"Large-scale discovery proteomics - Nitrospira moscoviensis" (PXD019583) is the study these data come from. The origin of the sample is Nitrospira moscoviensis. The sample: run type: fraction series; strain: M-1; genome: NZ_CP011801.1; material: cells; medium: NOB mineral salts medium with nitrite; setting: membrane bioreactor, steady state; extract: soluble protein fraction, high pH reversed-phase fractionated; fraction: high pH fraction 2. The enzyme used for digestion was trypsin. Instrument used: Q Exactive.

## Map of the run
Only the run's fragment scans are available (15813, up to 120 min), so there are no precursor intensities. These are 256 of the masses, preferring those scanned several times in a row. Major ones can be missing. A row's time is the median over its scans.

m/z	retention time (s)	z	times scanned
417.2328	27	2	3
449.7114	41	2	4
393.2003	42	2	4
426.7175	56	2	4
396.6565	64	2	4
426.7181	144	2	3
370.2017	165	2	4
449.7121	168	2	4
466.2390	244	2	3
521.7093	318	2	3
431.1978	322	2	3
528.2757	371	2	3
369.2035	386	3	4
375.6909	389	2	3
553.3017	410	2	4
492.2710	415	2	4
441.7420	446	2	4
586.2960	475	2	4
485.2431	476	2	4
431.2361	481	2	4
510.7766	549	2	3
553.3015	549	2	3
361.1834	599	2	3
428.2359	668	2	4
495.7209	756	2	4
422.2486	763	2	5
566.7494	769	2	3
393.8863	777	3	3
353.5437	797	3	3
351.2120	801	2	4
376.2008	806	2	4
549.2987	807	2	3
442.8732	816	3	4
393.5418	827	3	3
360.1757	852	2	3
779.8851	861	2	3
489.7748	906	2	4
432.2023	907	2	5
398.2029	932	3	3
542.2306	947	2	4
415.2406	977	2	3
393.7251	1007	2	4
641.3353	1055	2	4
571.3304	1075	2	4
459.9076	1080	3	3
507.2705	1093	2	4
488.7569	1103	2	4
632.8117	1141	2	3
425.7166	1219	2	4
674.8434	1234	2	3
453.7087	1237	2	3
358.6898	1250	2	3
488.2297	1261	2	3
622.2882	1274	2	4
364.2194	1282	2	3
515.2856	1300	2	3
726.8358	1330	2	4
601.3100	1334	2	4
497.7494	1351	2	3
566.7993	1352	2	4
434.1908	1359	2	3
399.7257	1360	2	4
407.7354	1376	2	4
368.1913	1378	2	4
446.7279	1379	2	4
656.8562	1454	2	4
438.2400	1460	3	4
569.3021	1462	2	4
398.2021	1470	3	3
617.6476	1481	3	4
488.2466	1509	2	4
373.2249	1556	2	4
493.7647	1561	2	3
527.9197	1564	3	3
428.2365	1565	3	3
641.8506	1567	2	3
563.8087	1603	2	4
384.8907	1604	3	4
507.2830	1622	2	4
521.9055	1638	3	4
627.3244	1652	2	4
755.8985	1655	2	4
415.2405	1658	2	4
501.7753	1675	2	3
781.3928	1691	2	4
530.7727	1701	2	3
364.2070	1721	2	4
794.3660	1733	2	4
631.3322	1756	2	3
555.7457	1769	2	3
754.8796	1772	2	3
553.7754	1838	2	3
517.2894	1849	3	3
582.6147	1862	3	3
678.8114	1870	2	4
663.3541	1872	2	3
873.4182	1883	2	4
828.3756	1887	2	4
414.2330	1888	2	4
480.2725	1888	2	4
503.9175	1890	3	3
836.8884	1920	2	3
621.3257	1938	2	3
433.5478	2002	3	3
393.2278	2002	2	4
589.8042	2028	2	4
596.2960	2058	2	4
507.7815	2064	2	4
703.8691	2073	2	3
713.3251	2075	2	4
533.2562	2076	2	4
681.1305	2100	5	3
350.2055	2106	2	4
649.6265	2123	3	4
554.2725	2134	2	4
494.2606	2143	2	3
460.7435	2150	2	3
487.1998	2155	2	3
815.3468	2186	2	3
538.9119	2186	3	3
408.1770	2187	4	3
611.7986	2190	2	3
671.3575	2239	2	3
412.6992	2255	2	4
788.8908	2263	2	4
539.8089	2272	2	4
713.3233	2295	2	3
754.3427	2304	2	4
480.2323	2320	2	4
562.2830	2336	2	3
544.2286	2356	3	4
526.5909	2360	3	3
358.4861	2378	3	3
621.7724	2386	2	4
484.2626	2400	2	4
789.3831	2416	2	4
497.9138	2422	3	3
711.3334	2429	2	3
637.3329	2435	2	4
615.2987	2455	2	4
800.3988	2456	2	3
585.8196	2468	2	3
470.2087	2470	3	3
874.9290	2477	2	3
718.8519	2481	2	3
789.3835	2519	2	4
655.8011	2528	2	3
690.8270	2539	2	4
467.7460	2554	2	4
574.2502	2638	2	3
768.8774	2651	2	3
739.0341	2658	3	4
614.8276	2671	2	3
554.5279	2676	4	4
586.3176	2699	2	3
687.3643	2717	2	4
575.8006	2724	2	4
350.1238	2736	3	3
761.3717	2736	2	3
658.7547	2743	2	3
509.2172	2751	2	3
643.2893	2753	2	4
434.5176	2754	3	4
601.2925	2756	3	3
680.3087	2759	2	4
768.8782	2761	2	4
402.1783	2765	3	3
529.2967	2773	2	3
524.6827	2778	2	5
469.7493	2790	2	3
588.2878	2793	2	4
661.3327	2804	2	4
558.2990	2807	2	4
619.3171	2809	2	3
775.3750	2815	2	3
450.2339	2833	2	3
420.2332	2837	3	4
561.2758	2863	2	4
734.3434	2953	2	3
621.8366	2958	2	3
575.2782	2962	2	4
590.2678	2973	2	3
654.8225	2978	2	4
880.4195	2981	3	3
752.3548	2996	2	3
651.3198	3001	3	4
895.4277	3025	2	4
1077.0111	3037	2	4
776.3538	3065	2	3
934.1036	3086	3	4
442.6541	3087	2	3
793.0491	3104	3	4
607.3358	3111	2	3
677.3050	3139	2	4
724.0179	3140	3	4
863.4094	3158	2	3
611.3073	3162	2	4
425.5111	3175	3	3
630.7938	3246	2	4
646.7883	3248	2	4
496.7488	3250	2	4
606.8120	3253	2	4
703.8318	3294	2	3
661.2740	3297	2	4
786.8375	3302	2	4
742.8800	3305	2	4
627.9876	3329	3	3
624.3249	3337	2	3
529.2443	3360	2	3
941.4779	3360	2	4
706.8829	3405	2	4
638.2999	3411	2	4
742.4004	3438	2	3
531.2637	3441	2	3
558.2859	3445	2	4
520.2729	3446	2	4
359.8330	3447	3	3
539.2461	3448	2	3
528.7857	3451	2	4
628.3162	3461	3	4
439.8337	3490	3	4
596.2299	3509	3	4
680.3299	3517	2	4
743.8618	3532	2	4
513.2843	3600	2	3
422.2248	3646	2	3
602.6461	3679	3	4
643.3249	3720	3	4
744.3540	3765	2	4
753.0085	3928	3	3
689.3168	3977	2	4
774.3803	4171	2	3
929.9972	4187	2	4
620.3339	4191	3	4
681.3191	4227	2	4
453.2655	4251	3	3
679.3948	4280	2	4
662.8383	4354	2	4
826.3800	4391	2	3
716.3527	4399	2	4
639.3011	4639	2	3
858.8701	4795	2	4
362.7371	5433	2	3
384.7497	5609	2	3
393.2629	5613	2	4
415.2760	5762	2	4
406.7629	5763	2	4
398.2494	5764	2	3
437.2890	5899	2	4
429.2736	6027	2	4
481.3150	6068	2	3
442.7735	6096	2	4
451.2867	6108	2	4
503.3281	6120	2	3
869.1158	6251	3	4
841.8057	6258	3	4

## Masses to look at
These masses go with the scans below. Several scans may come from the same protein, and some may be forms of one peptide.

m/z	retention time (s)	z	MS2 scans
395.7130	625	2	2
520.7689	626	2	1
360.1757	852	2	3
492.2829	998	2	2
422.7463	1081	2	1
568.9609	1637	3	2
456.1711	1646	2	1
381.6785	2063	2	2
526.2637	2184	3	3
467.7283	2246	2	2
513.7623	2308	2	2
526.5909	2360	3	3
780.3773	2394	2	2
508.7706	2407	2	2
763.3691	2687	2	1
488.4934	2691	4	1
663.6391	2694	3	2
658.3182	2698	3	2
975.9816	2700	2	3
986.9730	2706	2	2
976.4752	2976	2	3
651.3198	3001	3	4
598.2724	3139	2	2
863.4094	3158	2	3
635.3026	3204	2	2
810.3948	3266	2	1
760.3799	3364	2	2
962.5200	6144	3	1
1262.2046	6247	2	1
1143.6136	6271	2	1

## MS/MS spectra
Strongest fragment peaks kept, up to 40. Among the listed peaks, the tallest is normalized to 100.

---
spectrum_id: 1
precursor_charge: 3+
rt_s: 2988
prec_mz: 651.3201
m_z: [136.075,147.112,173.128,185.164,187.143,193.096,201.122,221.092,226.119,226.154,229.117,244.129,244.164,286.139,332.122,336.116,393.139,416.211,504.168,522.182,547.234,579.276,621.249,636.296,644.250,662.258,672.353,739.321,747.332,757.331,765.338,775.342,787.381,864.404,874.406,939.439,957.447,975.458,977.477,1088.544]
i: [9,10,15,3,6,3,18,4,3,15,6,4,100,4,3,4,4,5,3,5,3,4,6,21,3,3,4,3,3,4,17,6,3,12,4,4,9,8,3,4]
Ions assigned: y1 at 147.112, y2 at 244.164, y4 at 416.211, y5 at 579.276, y6 at 636.296, y7 at 765.338, y8 at 864.404, b2 at 201.122, b6 at 672.353, b7 at 787.381, b8 at 874.406, b9 at 975.458, b10 at 1088.544, y2-H2O at 226.154, y7-H2O at 747.332, b9-H2O at 957.447, a2 at 173.128, int(GY-CO) at 193.096, int(GY) at 221.092, int(ID) at 229.117, int(DK) at 244.129, int(VEG) at 286.139, int(YGD) at 336.116, int(GYGD) at 393.139, immonium Y at 136.075
Rank 1: VTIDKDN[+0.9840]STIVEGYGDPK
Reliability: firm, 98%

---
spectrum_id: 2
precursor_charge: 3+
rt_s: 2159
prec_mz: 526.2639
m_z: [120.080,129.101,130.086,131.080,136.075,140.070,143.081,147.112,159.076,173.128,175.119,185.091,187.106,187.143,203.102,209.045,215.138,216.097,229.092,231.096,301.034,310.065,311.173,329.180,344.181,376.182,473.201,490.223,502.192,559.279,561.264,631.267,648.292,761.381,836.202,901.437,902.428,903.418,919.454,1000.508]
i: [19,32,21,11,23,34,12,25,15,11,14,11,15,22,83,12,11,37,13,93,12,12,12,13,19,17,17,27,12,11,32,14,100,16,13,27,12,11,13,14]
Ions assigned: y1 at 147.112, y3 at 376.182, y4 at 490.223, y5 at 561.264, y6 at 648.292, y7 at 761.381, y9 at 919.454, b2 at 231.096, b3 at 344.181, b5 at 559.279, y1-H2O at 129.101, y1-NH3 at 130.086, y4-NH3 at 473.201, y6-NH3 at 631.267, y9-H2O at 901.437, y9-NH3 at 902.428, y10-H2O at 1000.508, a2 at 203.102, int(GT-CO) at 131.080, int(GT) at 159.076, int(TI-CO) at 187.143, int(TI) at 215.138, int(SQ) at 216.097, int(NN) at 229.092, int(ISQ-H2O) at 311.173, int(ISQ) at 329.180
Rank 1: TEISQVGTISANNDK
Reliability: firm, 99%

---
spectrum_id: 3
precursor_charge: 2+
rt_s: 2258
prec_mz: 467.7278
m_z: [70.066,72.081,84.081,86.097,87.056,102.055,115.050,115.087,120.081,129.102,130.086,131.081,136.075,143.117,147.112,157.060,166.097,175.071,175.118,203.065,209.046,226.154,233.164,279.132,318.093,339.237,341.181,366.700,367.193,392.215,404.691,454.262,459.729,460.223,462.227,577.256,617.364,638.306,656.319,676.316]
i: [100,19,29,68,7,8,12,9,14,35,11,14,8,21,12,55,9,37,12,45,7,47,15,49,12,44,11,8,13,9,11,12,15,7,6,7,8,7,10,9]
Ions assigned: y2 at 279.132, y3 at 392.215, y5 at 617.364, y6(2+) at 366.700, b2 at 203.065, b3 at 318.093, b6 at 656.319, b6-H2O at 638.306, a2 at 175.071, int(PK) at 226.154, int(PKL) at 339.237, int(DPK) at 341.181, int(DPKL) at 454.262, immonium P at 70.066, immonium K-NH3 at 84.081, immonium L/I at 86.097, immonium Y at 136.075
Rank 1: SDDPKLPY
Reliability: good, 90%

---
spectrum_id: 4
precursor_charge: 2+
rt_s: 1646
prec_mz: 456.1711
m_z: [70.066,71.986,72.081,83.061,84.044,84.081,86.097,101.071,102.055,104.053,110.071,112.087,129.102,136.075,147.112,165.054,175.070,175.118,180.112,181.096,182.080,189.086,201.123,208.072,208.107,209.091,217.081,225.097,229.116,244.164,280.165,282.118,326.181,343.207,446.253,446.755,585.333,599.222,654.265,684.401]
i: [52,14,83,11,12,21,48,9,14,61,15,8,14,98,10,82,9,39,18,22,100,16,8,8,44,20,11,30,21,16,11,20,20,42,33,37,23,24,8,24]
Ions assigned: y1 at 182.080, b2 at 225.097, b3 at 282.118, b6 at 599.222, immonium E-H2O at 84.044, immonium E at 102.055, immonium M at 104.053, immonium H at 110.071, immonium Y at 136.075
Rank 1: SHGMEGMY
Reliability: good, 95%

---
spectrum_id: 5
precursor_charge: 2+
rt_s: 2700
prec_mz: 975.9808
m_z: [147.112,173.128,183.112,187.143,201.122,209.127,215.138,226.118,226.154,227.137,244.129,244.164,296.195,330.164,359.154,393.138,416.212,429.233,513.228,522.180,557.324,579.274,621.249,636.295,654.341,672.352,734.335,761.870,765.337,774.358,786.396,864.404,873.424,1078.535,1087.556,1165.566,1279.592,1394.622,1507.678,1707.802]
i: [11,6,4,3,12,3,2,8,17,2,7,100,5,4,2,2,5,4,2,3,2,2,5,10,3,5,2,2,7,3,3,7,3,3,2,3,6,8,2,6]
Relative to scan 1, the neutral mass is about 0.99 Da lighter. Shared peaks include scan 1's b6, y1, y2, y4, y5, y6, y7 and y8. Shifted by that mass: scan 1's b7 to 786.396, b8 to 873.424, b10 to 1087.556.
Ions assigned: y1 at 147.112, y2 at 244.164, y4 at 416.212, y5 at 579.274, y6 at 636.295, y7 at 765.337, y8 at 864.404, y10 at 1078.535, y11 at 1165.566, y14(2+) at 761.870, b2 at 201.122, b4 at 429.233, b5 at 557.324, b6 at 672.352, b7 at 786.396, b8 at 873.424, b10 at 1087.556, b16 at 1707.802, y2-H2O at 226.154, y2-NH3 at 227.137, b2-H2O at 183.112, b3-H2O at 296.195, b6-H2O at 654.341, a2 at 173.128, int(TI-CO) at 187.143, int(TI) at 215.138, int(DK) at 244.129, int(TID) at 330.164, int(DKD) at 359.154, int(GYGD) at 393.138
Rank 1: VTIDKDNSTIVEGYGDPK
Reliability: firm, 99%

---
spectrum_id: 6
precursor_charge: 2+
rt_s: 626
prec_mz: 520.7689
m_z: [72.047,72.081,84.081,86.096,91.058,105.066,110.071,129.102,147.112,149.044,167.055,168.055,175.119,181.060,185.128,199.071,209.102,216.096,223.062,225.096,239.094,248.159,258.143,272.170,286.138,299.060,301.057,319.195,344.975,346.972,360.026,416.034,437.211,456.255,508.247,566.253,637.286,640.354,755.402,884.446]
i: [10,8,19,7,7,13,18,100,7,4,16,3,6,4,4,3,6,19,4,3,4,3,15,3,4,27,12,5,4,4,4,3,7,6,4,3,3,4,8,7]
Ions assigned: y1 at 147.112, y2 at 248.159, y3 at 319.195, y4 at 456.255, y7 at 755.402, y8 at 884.446, b2 at 286.138, a1 at 129.102, a2 at 258.143, int(AL) at 185.128, int(HA) at 209.102, int(DALH) at 437.211, immonium V at 72.081, immonium K-NH3 at 84.081, immonium L/I at 86.096, immonium H at 110.071
Rank 1: [+57.0215]-VEDALHATK
Reliability: fair, 70%
Runners-up: something else [speculative, 30%]

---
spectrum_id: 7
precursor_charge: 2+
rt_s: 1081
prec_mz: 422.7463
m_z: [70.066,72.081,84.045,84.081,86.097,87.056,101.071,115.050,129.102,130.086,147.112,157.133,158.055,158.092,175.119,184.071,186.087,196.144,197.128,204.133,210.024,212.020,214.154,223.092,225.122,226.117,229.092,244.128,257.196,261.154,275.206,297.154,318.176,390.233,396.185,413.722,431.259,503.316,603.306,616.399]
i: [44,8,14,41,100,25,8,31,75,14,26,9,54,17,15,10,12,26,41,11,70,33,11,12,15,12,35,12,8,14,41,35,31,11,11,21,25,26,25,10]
Ions assigned: y1 at 147.112, y2 at 275.206, y3 at 390.233, y4 at 503.316, y5 at 616.399, b1 at 158.055, b2 at 229.092, y1-H2O at 129.102, y1-NH3 at 130.086, y2-H2O at 257.196, immonium K-NH3 at 84.081, immonium L/I at 86.097, immonium N at 87.056
Rank 1: [+43.0058]-NAILDKK
Reliability: good, 85%
Runners-up: something else [speculative, 15%]

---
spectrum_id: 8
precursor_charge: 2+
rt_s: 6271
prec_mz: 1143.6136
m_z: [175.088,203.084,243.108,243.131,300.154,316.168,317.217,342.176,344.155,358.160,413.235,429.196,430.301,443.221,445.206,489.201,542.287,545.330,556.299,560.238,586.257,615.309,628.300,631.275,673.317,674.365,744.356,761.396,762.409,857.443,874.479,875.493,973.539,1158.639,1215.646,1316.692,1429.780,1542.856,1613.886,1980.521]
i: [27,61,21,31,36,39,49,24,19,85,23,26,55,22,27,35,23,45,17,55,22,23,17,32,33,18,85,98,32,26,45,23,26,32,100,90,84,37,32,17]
Ions assigned: y3 at 317.217, y4 at 430.301, y5 at 545.330, y6 at 674.365, y7 at 761.396, y8 at 874.479, y9 at 973.539, y11 at 1158.639, y12 at 1215.646, y13 at 1316.692, y14 at 1429.780, y15 at 1542.856, y16 at 1613.886, b2 at 203.084, b3 at 316.168, b4 at 445.206, b5 at 560.238, b6 at 673.317, b7 at 744.356, b8 at 857.443, a2 at 175.088, int(GGQ) at 243.108, int(LE) at 243.131, int(DIA) at 300.154, int(GGQV) at 342.176, int(TGGQ) at 344.155, int(LED) at 358.160, int(DIAI) at 413.235, int(EDIA) at 429.196, int(MLED) at 489.201
Rank 1: AMLEDIAILTGGQVISEDLGIK
Reliability: firm, 99%

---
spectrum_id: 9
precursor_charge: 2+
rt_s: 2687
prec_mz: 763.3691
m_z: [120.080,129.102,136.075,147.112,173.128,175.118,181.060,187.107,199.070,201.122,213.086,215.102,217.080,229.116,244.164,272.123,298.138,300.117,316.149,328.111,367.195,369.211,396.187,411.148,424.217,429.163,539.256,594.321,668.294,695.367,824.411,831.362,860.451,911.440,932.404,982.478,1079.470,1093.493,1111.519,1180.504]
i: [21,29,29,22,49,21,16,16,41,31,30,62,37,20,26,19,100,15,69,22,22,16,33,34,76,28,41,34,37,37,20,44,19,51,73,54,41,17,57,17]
Ions assigned: y1 at 147.112, y3 at 367.195, y4 at 424.217, y6 at 594.321, y7 at 695.367, y8 at 824.411, y9 at 911.440, y10 at 982.478, y11 at 1111.519, b2 at 215.102, b3 at 316.149, b8 at 831.362, y1-H2O at 129.102, b3-H2O at 298.138, a2 at 187.107, int(TV-CO) at 173.128, int(TV) at 201.122, int(VE) at 229.116, immonium Y at 136.075
Rank 1: VDTVEASETGIGGYK
Reliability: firm, 99%
Another precursor seems to contribute: ESETFTYESYNR (2+), giving y1 at 175.118, b2 at 217.080, y4 at 539.256, y5 at 668.294, y7 at 932.404, y8 at 1079.470

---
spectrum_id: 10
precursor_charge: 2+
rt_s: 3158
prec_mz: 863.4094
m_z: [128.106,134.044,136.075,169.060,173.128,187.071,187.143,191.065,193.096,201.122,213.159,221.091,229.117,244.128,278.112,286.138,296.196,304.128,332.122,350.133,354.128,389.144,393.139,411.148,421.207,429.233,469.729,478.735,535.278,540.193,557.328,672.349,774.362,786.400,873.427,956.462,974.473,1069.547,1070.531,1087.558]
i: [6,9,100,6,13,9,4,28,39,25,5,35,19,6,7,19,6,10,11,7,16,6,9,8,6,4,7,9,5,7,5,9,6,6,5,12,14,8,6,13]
Relative to scan 5, this peptide measures about 225.14 Da lighter. Shared peaks include that scan's b2, b4, b5, b6, b7, b8 and b10. Moved by the same mass: that scan's y4 to 191.065 (y2 here), y5 to 354.128 (y3 here), y6 to 411.148 (y4 here), y7 to 540.193 (y5 here).
Ions assigned: y1 at 134.044, y2 at 191.065, y3 at 354.128, y4 at 411.148, y5 at 540.193, b2 at 201.122, b4 at 429.233, b5 at 557.328, b6 at 672.349, b7 at 786.400, b8 at 873.427, b9 at 974.473, b10 at 1087.558, y4-H2O at 393.139, b3-H2O at 296.196, b9-H2O at 956.462, b9-H2O(2+) at 478.735, b10-H2O at 1069.547, b10-NH3 at 1070.531, b10-H2O(2+) at 535.278, a2 at 173.128, int(EG-H2O) at 169.060, int(EG) at 187.071, int(GY-CO) at 193.096, int(IV) at 213.159, int(GY) at 221.091, int(ID) at 229.117, int(DK) at 244.128, int(GYG) at 278.112, int(VEG) at 286.138, int(EGY-H2O) at 332.122, int(EGY) at 350.133, immonium Y at 136.075
Rank 1: VTIDKDNSTIVEGYGD
Reliability: firm, 99%

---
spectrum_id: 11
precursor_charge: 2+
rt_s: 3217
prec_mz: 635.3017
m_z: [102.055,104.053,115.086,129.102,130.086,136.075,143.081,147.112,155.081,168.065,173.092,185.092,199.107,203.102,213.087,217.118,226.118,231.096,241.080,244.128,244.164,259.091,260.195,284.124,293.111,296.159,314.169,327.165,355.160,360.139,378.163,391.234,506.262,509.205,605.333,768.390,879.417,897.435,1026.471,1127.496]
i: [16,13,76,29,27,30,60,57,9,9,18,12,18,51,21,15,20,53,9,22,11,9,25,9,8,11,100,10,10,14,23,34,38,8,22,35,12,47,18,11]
Ions assigned: y1 at 147.112, y2 at 260.195, y3 at 391.234, y4 at 506.262, y5 at 605.333, y6 at 768.390, y7 at 897.435, y8 at 1026.471, b2 at 143.081, b3 at 244.128, y1-H2O at 129.102, y1-NH3 at 130.086, y7-H2O at 879.417, b3-H2O at 226.118, b4-H2O at 355.160, a2 at 115.086, int(AT-H2O) at 155.081, int(AT) at 173.092, int(TE-CO) at 203.102, int(TE-H2O) at 213.087, int(TE) at 231.096, int(EE-H2O) at 241.080, int(EE) at 259.091, int(EY) at 293.111, int(TEE) at 360.139, int(YVD) at 378.163, int(YVDM) at 509.205, immonium E at 102.055, immonium M at 104.053, immonium Y at 136.075
Rank 1: AATEEYVDMIK
Reliability: firm, 99%

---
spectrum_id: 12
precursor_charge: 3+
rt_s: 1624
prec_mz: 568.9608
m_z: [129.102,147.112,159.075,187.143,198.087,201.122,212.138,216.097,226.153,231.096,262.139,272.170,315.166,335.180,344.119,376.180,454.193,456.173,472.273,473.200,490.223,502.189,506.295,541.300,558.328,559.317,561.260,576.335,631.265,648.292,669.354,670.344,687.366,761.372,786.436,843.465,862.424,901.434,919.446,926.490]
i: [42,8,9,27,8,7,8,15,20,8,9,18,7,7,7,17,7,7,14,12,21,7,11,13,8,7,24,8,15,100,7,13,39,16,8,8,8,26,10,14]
Relative to scan 2, the neutral mass is about 128.09 Da heavier. The peaks in common include that scan's y1, y3, y4, y5, y6, y7 and y9. Shifted by that mass: that scan's b3 to 472.273 (b4 here), b5 to 687.366 (b6 here).
Ions assigned: y1 at 147.112, y2 at 262.139, y3 at 376.180, y4 at 490.223, y5 at 561.260, y6 at 648.292, y7 at 761.372, y8 at 862.424, y9 at 919.446, b4 at 472.273, b6 at 687.366, b7 at 786.436, b8 at 843.465, y1-H2O at 129.102, y4-NH3 at 473.200, y6-NH3 at 631.265, y9-H2O at 901.434, b2-H2O at 212.138, b5-H2O at 541.300, b6-H2O at 669.354, b6-NH3 at 670.344, b6-H2O(2+) at 335.180, b9-H2O at 926.490, int(GT) at 159.075, int(SQ-H2O) at 198.087, int(IS) at 201.122, int(SQ) at 216.097, int(TE) at 231.096, int(SQV) at 315.166, int(NND) at 344.119
Rank 1: KTEISQVGTISANNDK
Reliability: firm, 99%

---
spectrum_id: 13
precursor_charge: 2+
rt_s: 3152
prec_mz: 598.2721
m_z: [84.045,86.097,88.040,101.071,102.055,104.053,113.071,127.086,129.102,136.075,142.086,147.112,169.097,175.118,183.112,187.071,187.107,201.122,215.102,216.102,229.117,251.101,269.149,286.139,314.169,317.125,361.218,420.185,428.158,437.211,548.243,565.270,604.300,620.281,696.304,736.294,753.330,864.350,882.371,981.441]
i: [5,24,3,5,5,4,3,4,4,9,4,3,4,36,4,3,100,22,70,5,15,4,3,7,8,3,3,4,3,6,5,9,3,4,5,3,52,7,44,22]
Ions assigned: y1 at 175.118, y3 at 437.211, y4 at 565.270, y5 at 696.304, y6 at 753.330, y7 at 882.371, y8 at 981.441, b2 at 215.102, b3 at 314.169, y3-NH3 at 420.185, y4-NH3 at 548.243, a1 at 88.040, a2 at 187.107, int(EG) at 187.071, int(VE-CO) at 201.122, int(VE) at 229.117, int(VEG) at 286.139, int(GMQ) at 317.125, immonium E-H2O at 84.045, immonium Q at 101.071, immonium E at 102.055, immonium M at 104.053
Rank 1: DVVEGMQFDR
Reliability: firm, 99%

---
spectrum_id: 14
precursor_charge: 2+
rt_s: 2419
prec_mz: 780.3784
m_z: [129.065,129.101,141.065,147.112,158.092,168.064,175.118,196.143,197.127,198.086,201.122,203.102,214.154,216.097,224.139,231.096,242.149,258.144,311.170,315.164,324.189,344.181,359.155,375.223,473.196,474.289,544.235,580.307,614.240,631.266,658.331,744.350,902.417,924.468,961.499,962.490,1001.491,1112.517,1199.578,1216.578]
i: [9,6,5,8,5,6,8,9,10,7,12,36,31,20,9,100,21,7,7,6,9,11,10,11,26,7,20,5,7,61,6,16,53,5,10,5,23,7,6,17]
Against scan 2, this peptide measures about 17.03 Da lighter. The peaks in common include scan 2's b2, b3 and y1. Moved by the same mass: that scan's y3 to 359.155, y4 to 473.196, y5 to 544.235, y6 to 631.266, y7 to 744.350.
Ions assigned: y1 at 147.112, y3 at 359.155, y4 at 473.196, y5 at 544.235, y6 at 631.266, y7 at 744.350, y9 at 902.417, y10 at 1001.491, y12 at 1216.578, b2 at 231.096, b3 at 344.181, b6 at 658.331, y1-H2O at 129.101, y6-NH3 at 614.240, y11-NH3 at 1112.517, a2 at 203.102, int(SQ-H2O) at 198.086, int(IS) at 201.122, int(SQ) at 216.097, int(VGT) at 258.144, int(SQV) at 315.164
Rank 1: TEISQVGTISANN[-17.0265]DK
Reliability: tentative, 55%
Runners-up: TEISQVGTISAN[-17.0265]NDK [speculative, 15%]; something else [speculative, 30%]

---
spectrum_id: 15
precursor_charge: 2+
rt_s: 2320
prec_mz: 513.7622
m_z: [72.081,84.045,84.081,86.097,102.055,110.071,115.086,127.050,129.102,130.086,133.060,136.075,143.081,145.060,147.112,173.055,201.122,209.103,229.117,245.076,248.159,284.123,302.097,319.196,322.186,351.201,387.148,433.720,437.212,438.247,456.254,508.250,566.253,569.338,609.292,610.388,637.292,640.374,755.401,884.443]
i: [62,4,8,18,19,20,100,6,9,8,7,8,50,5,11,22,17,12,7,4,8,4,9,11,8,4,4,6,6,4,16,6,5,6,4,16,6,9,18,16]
Ions assigned: y1 at 147.112, y2 at 248.159, y3 at 319.196, y4 at 456.254, y5 at 569.338, y6 at 640.374, y7 at 755.401, y8 at 884.443, b1 at 143.081, b3 at 387.148, y1-H2O at 129.102, y1-NH3 at 130.086, y4-H2O at 438.247, y8-H2O(2+) at 433.720, a1 at 115.086, int(HA) at 209.103, int(ED) at 245.076, int(ALH) at 322.186, int(DALH) at 437.212, immonium V at 72.081, immonium E-H2O at 84.045, immonium K-NH3 at 84.081, immonium L/I at 86.097, immonium E at 102.055, immonium H at 110.071
Rank 1: [+43.0058]-VEDALHATK
Reliability: good, 90%

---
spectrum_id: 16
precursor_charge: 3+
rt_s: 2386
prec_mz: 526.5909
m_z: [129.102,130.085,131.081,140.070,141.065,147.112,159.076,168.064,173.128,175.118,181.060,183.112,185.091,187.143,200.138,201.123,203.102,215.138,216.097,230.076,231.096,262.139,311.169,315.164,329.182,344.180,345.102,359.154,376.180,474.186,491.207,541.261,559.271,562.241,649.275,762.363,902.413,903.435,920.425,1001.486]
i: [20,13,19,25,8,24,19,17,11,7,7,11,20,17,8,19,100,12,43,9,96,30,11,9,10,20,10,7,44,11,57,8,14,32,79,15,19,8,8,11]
Compared with scan 2, the neutral mass is about 0.98 Da heavier. The peaks in common include scan 2's b2, b3, b5, y1 and y3. Shifted by that mass: scan 2's y4 to 491.207, y5 to 562.241, y6 to 649.275, y7 to 762.363, y9 to 920.425.
Ions assigned: y1 at 147.112, y2 at 262.139, y3 at 376.180, y4 at 491.207, y5 at 562.241, y6 at 649.275, y7 at 762.363, y9 at 920.425, b2 at 231.096, b3 at 344.180, b5 at 559.271, y1-H2O at 129.102, y1-NH3 at 130.085, y3-NH3 at 359.154, y9-H2O at 902.413, y10-H2O at 1001.486, b5-H2O at 541.261, a2 at 203.102, int(GT-CO) at 131.081, int(GT-H2O) at 141.065, int(GT) at 159.076, int(IS-CO) at 173.128, int(IS-H2O) at 183.112, int(TI-CO) at 187.143, int(IS) at 201.123, int(TI) at 215.138, int(SQ) at 216.097, int(N[+0.9840]N) at 230.076, int(ISQ-H2O) at 311.169, int(SQV) at 315.164, int(ISQ) at 329.182, int(N[+0.9840]ND) at 345.102
Rank 1: TEISQVGTISAN[+0.9840]NDK
Reliability: good, 95%

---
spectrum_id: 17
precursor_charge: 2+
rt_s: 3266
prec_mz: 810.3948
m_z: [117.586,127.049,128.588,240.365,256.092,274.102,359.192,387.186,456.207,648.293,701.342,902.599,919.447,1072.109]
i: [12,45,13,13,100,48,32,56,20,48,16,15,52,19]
Ions assigned: y6 at 648.293, y9 at 919.447, b2 at 274.102, b3 at 387.186, b6 at 701.342, b2-H2O at 256.092, b4-H2O at 456.207, a3 at 359.192
Rank 1: [+43.0058]-TEISQVGTISANNDK
Reliability: tentative, 40%
Runners-up: something else [tentative, 60%]

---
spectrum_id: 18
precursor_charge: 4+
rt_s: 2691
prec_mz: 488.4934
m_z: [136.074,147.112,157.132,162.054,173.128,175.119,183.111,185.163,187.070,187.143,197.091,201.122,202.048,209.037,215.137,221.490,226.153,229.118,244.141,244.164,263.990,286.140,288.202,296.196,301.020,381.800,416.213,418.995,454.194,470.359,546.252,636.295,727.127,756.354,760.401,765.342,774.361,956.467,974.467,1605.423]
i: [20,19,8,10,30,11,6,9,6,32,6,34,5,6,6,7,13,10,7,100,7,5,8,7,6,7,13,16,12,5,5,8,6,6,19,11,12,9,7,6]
The same neutral mass as scan 5, in a different charge state and at about the same time. The peaks in common include that scan's b2, y1, y2, y4, y6 and y7.
Ions assigned: y1 at 147.112, y2 at 244.164, y4 at 416.213, y6 at 636.295, y7 at 765.342, b2 at 201.122, b9 at 974.467, y2-H2O at 226.153, b2-H2O at 183.111, b3-H2O at 296.196, b9-H2O at 956.467, a2 at 173.128, int(EG) at 187.070, int(TI-CO) at 187.143, int(TI) at 215.137, int(ID) at 229.118, int(VEG) at 286.140, immonium Y at 136.074
Rank 1: VTIDKDNSTIVEGYGDPK
Reliability: good, 90%

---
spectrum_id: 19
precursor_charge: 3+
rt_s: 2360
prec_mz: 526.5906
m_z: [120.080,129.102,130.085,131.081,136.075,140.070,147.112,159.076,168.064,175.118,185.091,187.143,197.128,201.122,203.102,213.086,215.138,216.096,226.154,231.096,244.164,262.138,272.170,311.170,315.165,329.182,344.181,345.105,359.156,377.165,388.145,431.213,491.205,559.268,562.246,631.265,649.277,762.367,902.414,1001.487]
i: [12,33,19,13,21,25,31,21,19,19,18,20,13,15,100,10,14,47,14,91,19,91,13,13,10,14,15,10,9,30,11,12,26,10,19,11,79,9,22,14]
The same precursor as scan 16 and at about the same time. A modification may sit on another residue here, which would move the fragments between the two sites. The peaks in common include that scan's b3, b5, y1, y2, y4, y5, y6 and y7.
Ions assigned: y1 at 147.112, y2 at 262.138, y3 at 377.165, y4 at 491.205, y5 at 562.246, y6 at 649.277, y7 at 762.367, b2 at 231.096, b3 at 344.181, b4 at 431.213, b5 at 559.268, y1-H2O at 129.102, y1-NH3 at 130.085, y3-H2O at 359.156, y6-H2O at 631.265, y9-H2O at 902.414, y10-H2O at 1001.487, b2-H2O at 213.086, a2 at 203.102, int(GT-CO) at 131.081, int(GT) at 159.076, int(TI-CO) at 187.143, int(TI-H2O) at 197.128, int(IS) at 201.122, int(TI) at 215.138, int(SQ) at 216.096, int(ISQ-H2O) at 311.170, int(SQV) at 315.165, int(ISQ) at 329.182, int(NN[+0.9840]D) at 345.105, int(SANN[+0.9840]) at 388.145
Rank 1: TEISQVGTISANN[+0.9840]DK
Reliability: good, 95%

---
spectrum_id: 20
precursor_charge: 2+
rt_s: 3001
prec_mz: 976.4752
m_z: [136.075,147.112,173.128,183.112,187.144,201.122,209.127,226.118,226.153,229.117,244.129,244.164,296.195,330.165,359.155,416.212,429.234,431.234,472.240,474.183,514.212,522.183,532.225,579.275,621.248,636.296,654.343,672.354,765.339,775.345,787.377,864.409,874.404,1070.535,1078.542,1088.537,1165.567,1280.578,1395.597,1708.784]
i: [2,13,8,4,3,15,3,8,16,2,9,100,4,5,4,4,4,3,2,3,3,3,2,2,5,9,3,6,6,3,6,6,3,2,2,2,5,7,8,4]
The same neutral mass as scan 1, at another charge and at about the same time. Shared peaks include scan 1's b10, y1, y2, y4, y5, y6, y7 and y8.
Ions assigned: y1 at 147.112, y2 at 244.164, y4 at 416.212, y5 at 579.275, y6 at 636.296, y7 at 765.339, y8 at 864.409, y10 at 1078.542, y11 at 1165.567, b2 at 201.122, b4 at 429.234, b6 at 672.354, b7 at 787.377, b8 at 874.404, b10 at 1088.537, b16 at 1708.784, y2-H2O at 226.153, b2-H2O at 183.112, b3-H2O at 296.195, b6-H2O at 654.343, b10-H2O at 1070.535, a2 at 173.128, int(ID) at 229.117, int(DK) at 244.129, int(TID) at 330.165, int(DKD) at 359.155, int(IDKD) at 472.240, int(DKDN[+0.9840]) at 474.183, immonium Y at 136.075
Rank 1: VTIDKDN[+0.9840]STIVEGYGDPK
Reliability: firm, 99%

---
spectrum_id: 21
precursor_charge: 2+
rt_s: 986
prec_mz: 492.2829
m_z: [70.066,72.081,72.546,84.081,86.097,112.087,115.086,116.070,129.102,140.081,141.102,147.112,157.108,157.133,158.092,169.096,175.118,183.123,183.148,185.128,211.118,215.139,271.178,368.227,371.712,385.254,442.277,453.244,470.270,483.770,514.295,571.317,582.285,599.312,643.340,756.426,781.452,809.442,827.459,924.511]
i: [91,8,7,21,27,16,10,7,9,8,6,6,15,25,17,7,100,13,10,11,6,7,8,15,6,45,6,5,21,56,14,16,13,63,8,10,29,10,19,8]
Ions assigned: y1 at 175.118, y3 at 385.254, y4 at 514.295, y5 at 643.340, y6 at 756.426, y7 at 827.459, b4 at 470.270, b5 at 599.312, b7 at 809.442, y1-H2O at 157.108, y1-NH3 at 158.092, y2-NH3 at 271.178, y3-NH3 at 368.227, b2-NH3 at 211.118, b4-NH3 at 453.244, b5-NH3 at 582.285, a4 at 442.277, a5 at 571.317, a7 at 781.452, parent-NH3(2+) at 483.770, int(AL-CO) at 157.133, int(AL) at 185.128, immonium P at 70.066, immonium L/I at 86.097, immonium R-NH3 at 112.087
Rank 1: RALEEPIR
Reliability: firm, 99%

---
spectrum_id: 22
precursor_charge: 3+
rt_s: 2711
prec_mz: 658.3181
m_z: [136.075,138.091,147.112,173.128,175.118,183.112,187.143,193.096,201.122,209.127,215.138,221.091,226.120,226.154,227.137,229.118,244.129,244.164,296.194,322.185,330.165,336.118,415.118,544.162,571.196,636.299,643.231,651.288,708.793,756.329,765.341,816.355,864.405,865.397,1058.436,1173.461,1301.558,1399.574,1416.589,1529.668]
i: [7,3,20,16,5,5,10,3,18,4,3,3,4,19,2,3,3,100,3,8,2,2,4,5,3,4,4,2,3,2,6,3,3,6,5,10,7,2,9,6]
Ions assigned: no ion series assigned
Rank 1: no peptide assigned

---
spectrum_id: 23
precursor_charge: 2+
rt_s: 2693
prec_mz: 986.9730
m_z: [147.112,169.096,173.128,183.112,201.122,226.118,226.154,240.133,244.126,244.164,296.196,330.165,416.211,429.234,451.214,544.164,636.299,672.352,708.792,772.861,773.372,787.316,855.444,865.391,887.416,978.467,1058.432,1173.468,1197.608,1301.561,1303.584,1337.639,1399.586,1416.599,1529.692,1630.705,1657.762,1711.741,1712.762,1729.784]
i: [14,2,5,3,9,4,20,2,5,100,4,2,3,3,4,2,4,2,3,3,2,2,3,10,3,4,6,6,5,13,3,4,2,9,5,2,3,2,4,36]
Compared with scan 5, the neutral mass is about 21.98 Da heavier. The peaks in common include that scan's b2, b4, b6, y1, y2, y4 and y6. Moved by the same mass, divided by the ion's charge: scan 5's b16 to 1729.784, y7 to 787.316, y14(2+) to 772.861.
Ions assigned: y1 at 147.112, y2 at 244.164, y4 at 416.211, y6 at 636.299, y7 at 787.316, y13 at 1416.599, y14(2+) at 772.861, b2 at 201.122, b4 at 429.234, b6 at 672.352, b12 at 1337.639, b16 at 1729.784, b16(2+) at 865.391, y2-H2O at 226.154, y13-NH3 at 1399.586, b2-H2O at 183.112, b3-H2O at 296.196, b16-NH3 at 1712.762, a2 at 173.128, parent-NH3(2+) at 978.467, int(DK) at 244.126, int(TID) at 330.165
Rank 1: VTIDKDNSTIVEGYGDPK, carrying a sodium ion in place of a proton (+21.982 Da) at an undetermined site
Reliability: good, 90%

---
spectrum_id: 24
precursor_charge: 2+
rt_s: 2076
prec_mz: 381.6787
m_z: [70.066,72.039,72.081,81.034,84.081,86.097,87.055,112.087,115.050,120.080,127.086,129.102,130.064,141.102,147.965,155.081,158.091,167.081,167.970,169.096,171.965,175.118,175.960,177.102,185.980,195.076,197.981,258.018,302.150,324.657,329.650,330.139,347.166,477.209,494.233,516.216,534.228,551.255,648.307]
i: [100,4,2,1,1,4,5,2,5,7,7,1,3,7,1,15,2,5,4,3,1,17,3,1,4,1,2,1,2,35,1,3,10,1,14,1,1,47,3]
Ions assigned: y1 at 175.118, y3 at 347.166, y4 at 494.233, y5 at 551.255, y6 at 648.307, y6(2+) at 324.657, b1 at 115.050, y1-NH3 at 158.091, y3-NH3 at 330.139, y4-NH3 at 477.209, y5-NH3 at 534.228, a1 at 87.055, int(PG-CO) at 127.086, int(PG) at 155.081, int(PGF) at 302.150, immonium P at 70.066, immonium R-NH3 at 112.087, immonium F at 120.080
Rank 1: [+43.0058]-APGFGDR
Reliability: good, 90%

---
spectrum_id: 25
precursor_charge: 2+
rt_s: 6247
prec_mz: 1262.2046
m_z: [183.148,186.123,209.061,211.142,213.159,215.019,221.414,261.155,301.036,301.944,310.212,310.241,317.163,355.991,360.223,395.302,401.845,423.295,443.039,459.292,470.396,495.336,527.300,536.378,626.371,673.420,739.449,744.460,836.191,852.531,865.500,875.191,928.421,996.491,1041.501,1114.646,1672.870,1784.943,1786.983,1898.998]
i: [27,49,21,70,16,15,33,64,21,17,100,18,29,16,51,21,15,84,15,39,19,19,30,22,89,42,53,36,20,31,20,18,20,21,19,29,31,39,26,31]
Ions assigned: y2 at 261.155, y3 at 360.223, y4 at 459.292, y6 at 673.420, y7 at 744.460, y11 at 1114.646, y17 at 1784.943, b3 at 317.163, b5 at 527.300, b6 at 626.371, b7 at 739.449, b8 at 852.531, int(PLV) at 310.212, int(PLVI) at 423.295, int(PLVII) at 536.378
Rank 1: MGKPLVIIAEEVEGEALATLVVNK
Reliability: good, 90%

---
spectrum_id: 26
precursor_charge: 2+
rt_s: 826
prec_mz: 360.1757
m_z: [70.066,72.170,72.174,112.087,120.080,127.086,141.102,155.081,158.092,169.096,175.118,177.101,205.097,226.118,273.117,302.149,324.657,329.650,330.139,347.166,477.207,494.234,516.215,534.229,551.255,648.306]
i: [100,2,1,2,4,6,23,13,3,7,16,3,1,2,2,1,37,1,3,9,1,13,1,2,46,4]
Against scan 24, the neutral mass is about 43.01 Da lighter. The peaks in common include that scan's y1, y3, y4, y5, y6 and y6(2+).
Ions assigned: y1 at 175.118, y3 at 347.166, y4 at 494.234, y5 at 551.255, y6 at 648.306, y6(2+) at 324.657, b2 at 169.096, b3 at 226.118, y1-NH3 at 158.092, y2-NH3 at 273.117, y3-NH3 at 330.139, y4-NH3 at 477.207, y5-NH3 at 534.229, a2 at 141.102, int(PG-CO) at 127.086, int(PG) at 155.081, int(GF-CO) at 177.101, int(GF) at 205.097, int(PGF) at 302.149, immonium P at 70.066, immonium R-NH3 at 112.087, immonium F at 120.080
Rank 1: APGFGDR
Reliability: firm, 99%

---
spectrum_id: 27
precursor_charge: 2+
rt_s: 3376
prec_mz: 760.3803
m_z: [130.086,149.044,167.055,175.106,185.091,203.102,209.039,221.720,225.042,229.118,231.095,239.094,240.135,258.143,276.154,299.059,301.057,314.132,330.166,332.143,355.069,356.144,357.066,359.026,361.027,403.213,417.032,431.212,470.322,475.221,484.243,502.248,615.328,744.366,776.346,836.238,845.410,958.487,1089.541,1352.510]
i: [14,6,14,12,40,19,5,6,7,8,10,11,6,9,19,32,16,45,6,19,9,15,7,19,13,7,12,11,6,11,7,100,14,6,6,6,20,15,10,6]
Ions assigned: y2 at 276.154, y4 at 502.248, y5 at 615.328, y6 at 744.366, y7 at 845.410, y9 at 1089.541, b2 at 203.102, b3 at 332.143, b4 at 431.212, y1-NH3 at 130.086, y2-H2O at 258.143, y4-H2O at 484.243, b2-H2O at 185.091, b3-H2O at 314.132, a2 at 175.106, a4 at 403.213, int(EV) at 229.118, int(TE) at 231.095, int(TEV) at 330.166, int(PEE) at 356.144, int(MITE) at 475.221
Rank 1: TTEVMITEIPEEK
Reliability: firm, 99%

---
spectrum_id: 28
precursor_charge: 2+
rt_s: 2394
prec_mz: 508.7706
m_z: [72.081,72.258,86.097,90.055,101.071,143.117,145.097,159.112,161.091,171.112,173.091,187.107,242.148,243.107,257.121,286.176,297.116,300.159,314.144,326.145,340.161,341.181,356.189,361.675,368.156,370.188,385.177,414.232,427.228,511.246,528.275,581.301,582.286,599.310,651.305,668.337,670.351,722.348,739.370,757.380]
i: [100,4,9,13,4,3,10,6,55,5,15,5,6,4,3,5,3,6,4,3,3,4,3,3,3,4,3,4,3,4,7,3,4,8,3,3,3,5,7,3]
Ions assigned: y1 at 90.055, y2 at 161.091, b2 at 173.091, b3 at 286.176, b4 at 414.232, b5 at 528.275, b6 at 599.310, b7 at 670.351, b8 at 757.380, y3-H2O at 242.148, b5-NH3 at 511.246, b6-H2O at 581.301, b6-NH3 at 582.286, b8-H2O at 739.370, a2 at 145.097, int(VA-CO) at 143.117, int(SV-CO) at 159.112, int(VA) at 171.112, int(SV) at 187.107, int(QN) at 243.107, int(NAA) at 257.121, int(QNA) at 314.144, int(LQN) at 356.189, int(ALQN) at 427.228, immonium V at 72.081, immonium L/I at 86.097, immonium Q at 101.071
Rank 1: TALQNAASVAA
Reliability: firm, 99%

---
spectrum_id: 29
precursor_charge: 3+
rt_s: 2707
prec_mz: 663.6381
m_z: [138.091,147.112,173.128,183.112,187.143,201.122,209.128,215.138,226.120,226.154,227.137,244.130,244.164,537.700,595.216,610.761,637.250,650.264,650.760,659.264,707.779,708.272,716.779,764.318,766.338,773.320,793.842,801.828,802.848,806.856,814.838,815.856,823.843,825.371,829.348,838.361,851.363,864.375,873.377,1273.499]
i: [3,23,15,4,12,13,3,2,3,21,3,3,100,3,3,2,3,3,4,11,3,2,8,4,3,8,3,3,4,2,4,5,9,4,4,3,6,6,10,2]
Ions assigned: y1 at 147.112, y2 at 244.164, y15(2+) at 838.361, b2 at 201.122, b15(2+) at 815.856, b16(2+) at 873.377, y2-H2O at 226.154, y2-NH3 at 227.137, y15-H2O(2+) at 829.348, b2-H2O at 183.112, b15-H2O(2+) at 806.856, b16-H2O(2+) at 864.375, a2 at 173.128, int(TI-CO) at 187.143, int(TI) at 215.138, int(DK) at 244.130
Rank 1: VTIDKDNSTIVEGYGDPK, carrying a calcium ion in place of two protons (+37.947 Da) at an undetermined site
Reliability: tentative, 40%
Runners-up: something else [tentative, 60%]

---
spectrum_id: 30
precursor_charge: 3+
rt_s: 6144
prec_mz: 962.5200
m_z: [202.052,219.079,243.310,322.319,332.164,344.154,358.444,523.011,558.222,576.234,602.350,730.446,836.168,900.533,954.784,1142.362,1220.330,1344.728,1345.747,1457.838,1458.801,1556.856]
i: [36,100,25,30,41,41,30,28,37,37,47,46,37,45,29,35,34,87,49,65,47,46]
Ions assigned: y5 at 602.350, y6 at 730.446, y8 at 900.533, y12 at 1344.728, y13 at 1457.838, b2 at 219.079, b3 at 332.164, b5 at 576.234, b5-H2O at 558.222, int(TGGQ) at 344.154
Rank 1: AM[+15.9949]LEDIAILTGGQVISEDLGIKLENVK
Reliability: good, 90%

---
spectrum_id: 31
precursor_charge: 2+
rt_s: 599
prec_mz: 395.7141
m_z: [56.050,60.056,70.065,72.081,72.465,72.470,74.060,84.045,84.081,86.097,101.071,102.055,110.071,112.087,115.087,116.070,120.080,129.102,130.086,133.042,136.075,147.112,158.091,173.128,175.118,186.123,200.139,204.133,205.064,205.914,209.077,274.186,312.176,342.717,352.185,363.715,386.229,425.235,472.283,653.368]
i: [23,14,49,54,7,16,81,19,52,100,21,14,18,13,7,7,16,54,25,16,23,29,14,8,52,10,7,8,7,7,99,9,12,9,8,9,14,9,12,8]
Ions assigned: y1 at 175.118, y2 at 274.186, b2 at 205.064, y1-NH3 at 158.091, parent-CH4SO(2+) at 363.715, immonium V at 72.081, immonium Q-NH3 at 84.045, immonium L/I at 86.097, immonium Q at 101.071, immonium R-NH3 at 112.087
Rank 1: M[+15.9949]GAQLVR
Reliability: speculative, 25%
Runners-up: something else [fair, 75%]

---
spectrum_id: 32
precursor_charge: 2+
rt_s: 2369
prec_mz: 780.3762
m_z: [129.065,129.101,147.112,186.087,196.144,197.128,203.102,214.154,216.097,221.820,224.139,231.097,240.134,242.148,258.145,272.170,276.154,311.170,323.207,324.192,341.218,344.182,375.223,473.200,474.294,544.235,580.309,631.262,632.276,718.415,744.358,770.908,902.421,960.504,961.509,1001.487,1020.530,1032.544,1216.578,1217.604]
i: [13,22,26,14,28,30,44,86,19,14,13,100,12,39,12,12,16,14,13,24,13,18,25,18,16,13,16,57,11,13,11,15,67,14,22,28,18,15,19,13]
Ions assigned: y1 at 147.112, y4 at 473.200, y5 at 544.235, y6 at 631.262, y7 at 744.358, y9 at 902.421, y10 at 1001.487, y12 at 1216.578, b2 at 231.097, b3 at 344.182, y1-H2O at 129.101, a2 at 203.102, int(SQ) at 216.097, int(VGT-H2O) at 240.134, int(VGT) at 258.145
Rank 1: TEISQVGTISAN[-17.0265]NDK
Reliability: tentative, 40%
Runners-up: TEISQVGTISANN[-17.0265]DK [speculative, 35%]; something else [speculative, 25%]

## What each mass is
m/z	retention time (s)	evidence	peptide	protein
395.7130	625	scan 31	M[+15.9949]GAQLVR (only a guess)	groEL, if the peptide is right
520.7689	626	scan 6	[+57.0215]-VEDALHATK (uncertain)	groEL, if the peptide is right
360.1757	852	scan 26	APGFGDR	groEL
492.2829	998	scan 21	RALEEPIR	groEL
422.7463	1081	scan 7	[+43.0058]-NAILDKK	groEL
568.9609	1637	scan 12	KTEISQVGTISANNDK	groEL
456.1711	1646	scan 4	SHGMEGMY	groEL
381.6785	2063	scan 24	[+43.0058]-APGFGDR	groEL
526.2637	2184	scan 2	TEISQVGTISANNDK	groEL
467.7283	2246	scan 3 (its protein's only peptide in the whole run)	SDDPKLPY	DUF3209 domain-containing protein (A0A0K2GAP3) (rests on one peptide)
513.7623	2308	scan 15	[+43.0058]-VEDALHATK	groEL
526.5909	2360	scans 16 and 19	TEISQVGTISANN[+0.9840]DK	groEL
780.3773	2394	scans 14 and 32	TEISQVGTISANN[-17.0265]DK (uncertain)	groEL, if the peptide is right
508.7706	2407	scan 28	TALQNAASVAA	groEL
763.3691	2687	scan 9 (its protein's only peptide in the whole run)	VDTVEASETGIGGYK	prfA (rests on one peptide)
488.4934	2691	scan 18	VTIDKDNSTIVEGYGDPK	groEL
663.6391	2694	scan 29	VTIDKDNSTIVEGYGDPK with a calcium ion in place of two protons (+37.947 Da); the site is not settled (only a guess)	groEL, if the peptide is right
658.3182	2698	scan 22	unknown	-
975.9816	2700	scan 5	VTIDKDNSTIVEGYGDPK	groEL
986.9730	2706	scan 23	VTIDKDNSTIVEGYGDPK + a sodium ion in place of a proton (+21.982 Da) (site open)	groEL
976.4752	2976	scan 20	VTIDKDN[+0.9840]STIVEGYGDPK	groEL
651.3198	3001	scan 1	VTIDKDN[+0.9840]STIVEGYGDPK	groEL
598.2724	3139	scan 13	DVVEGMQFDR	groEL
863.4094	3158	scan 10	VTIDKDNSTIVEGYGD	groEL
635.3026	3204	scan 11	AATEEYVDMIK	groEL
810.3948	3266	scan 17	[+43.0058]-TEISQVGTISANNDK (only a guess)	groEL, if the peptide is right
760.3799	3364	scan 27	TTEVMITEIPEEK	groEL
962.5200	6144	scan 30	AM[+15.9949]LEDIAILTGGQVISEDLGIKLENVK	groEL
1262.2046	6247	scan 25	MGKPLVIIAEEVEGEALATLVVNK	groEL
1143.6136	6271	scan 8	AMLEDIAILTGGQVISEDLGIK	groEL

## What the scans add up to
- Scans 1, 2, 4, 5, 7, 8, 10, 11, 12, 13, 15, 16, 18, 19, 20, 21, 23, 24, 25, 26, 27, 28 and 30: 16 peptides of Chaperonin GroEL (groEL, A0A0K2G9S5). These scans cover residues 36-42, 140-155, 187-196, 242-265, 277-283, 286-312, 322-339, 395-403, 443-450, 479-489, 501-511, 515-527 and 538-545 of its 545 residues. Scans 6, 14, 17, 29, 31 and 32 may belong here too.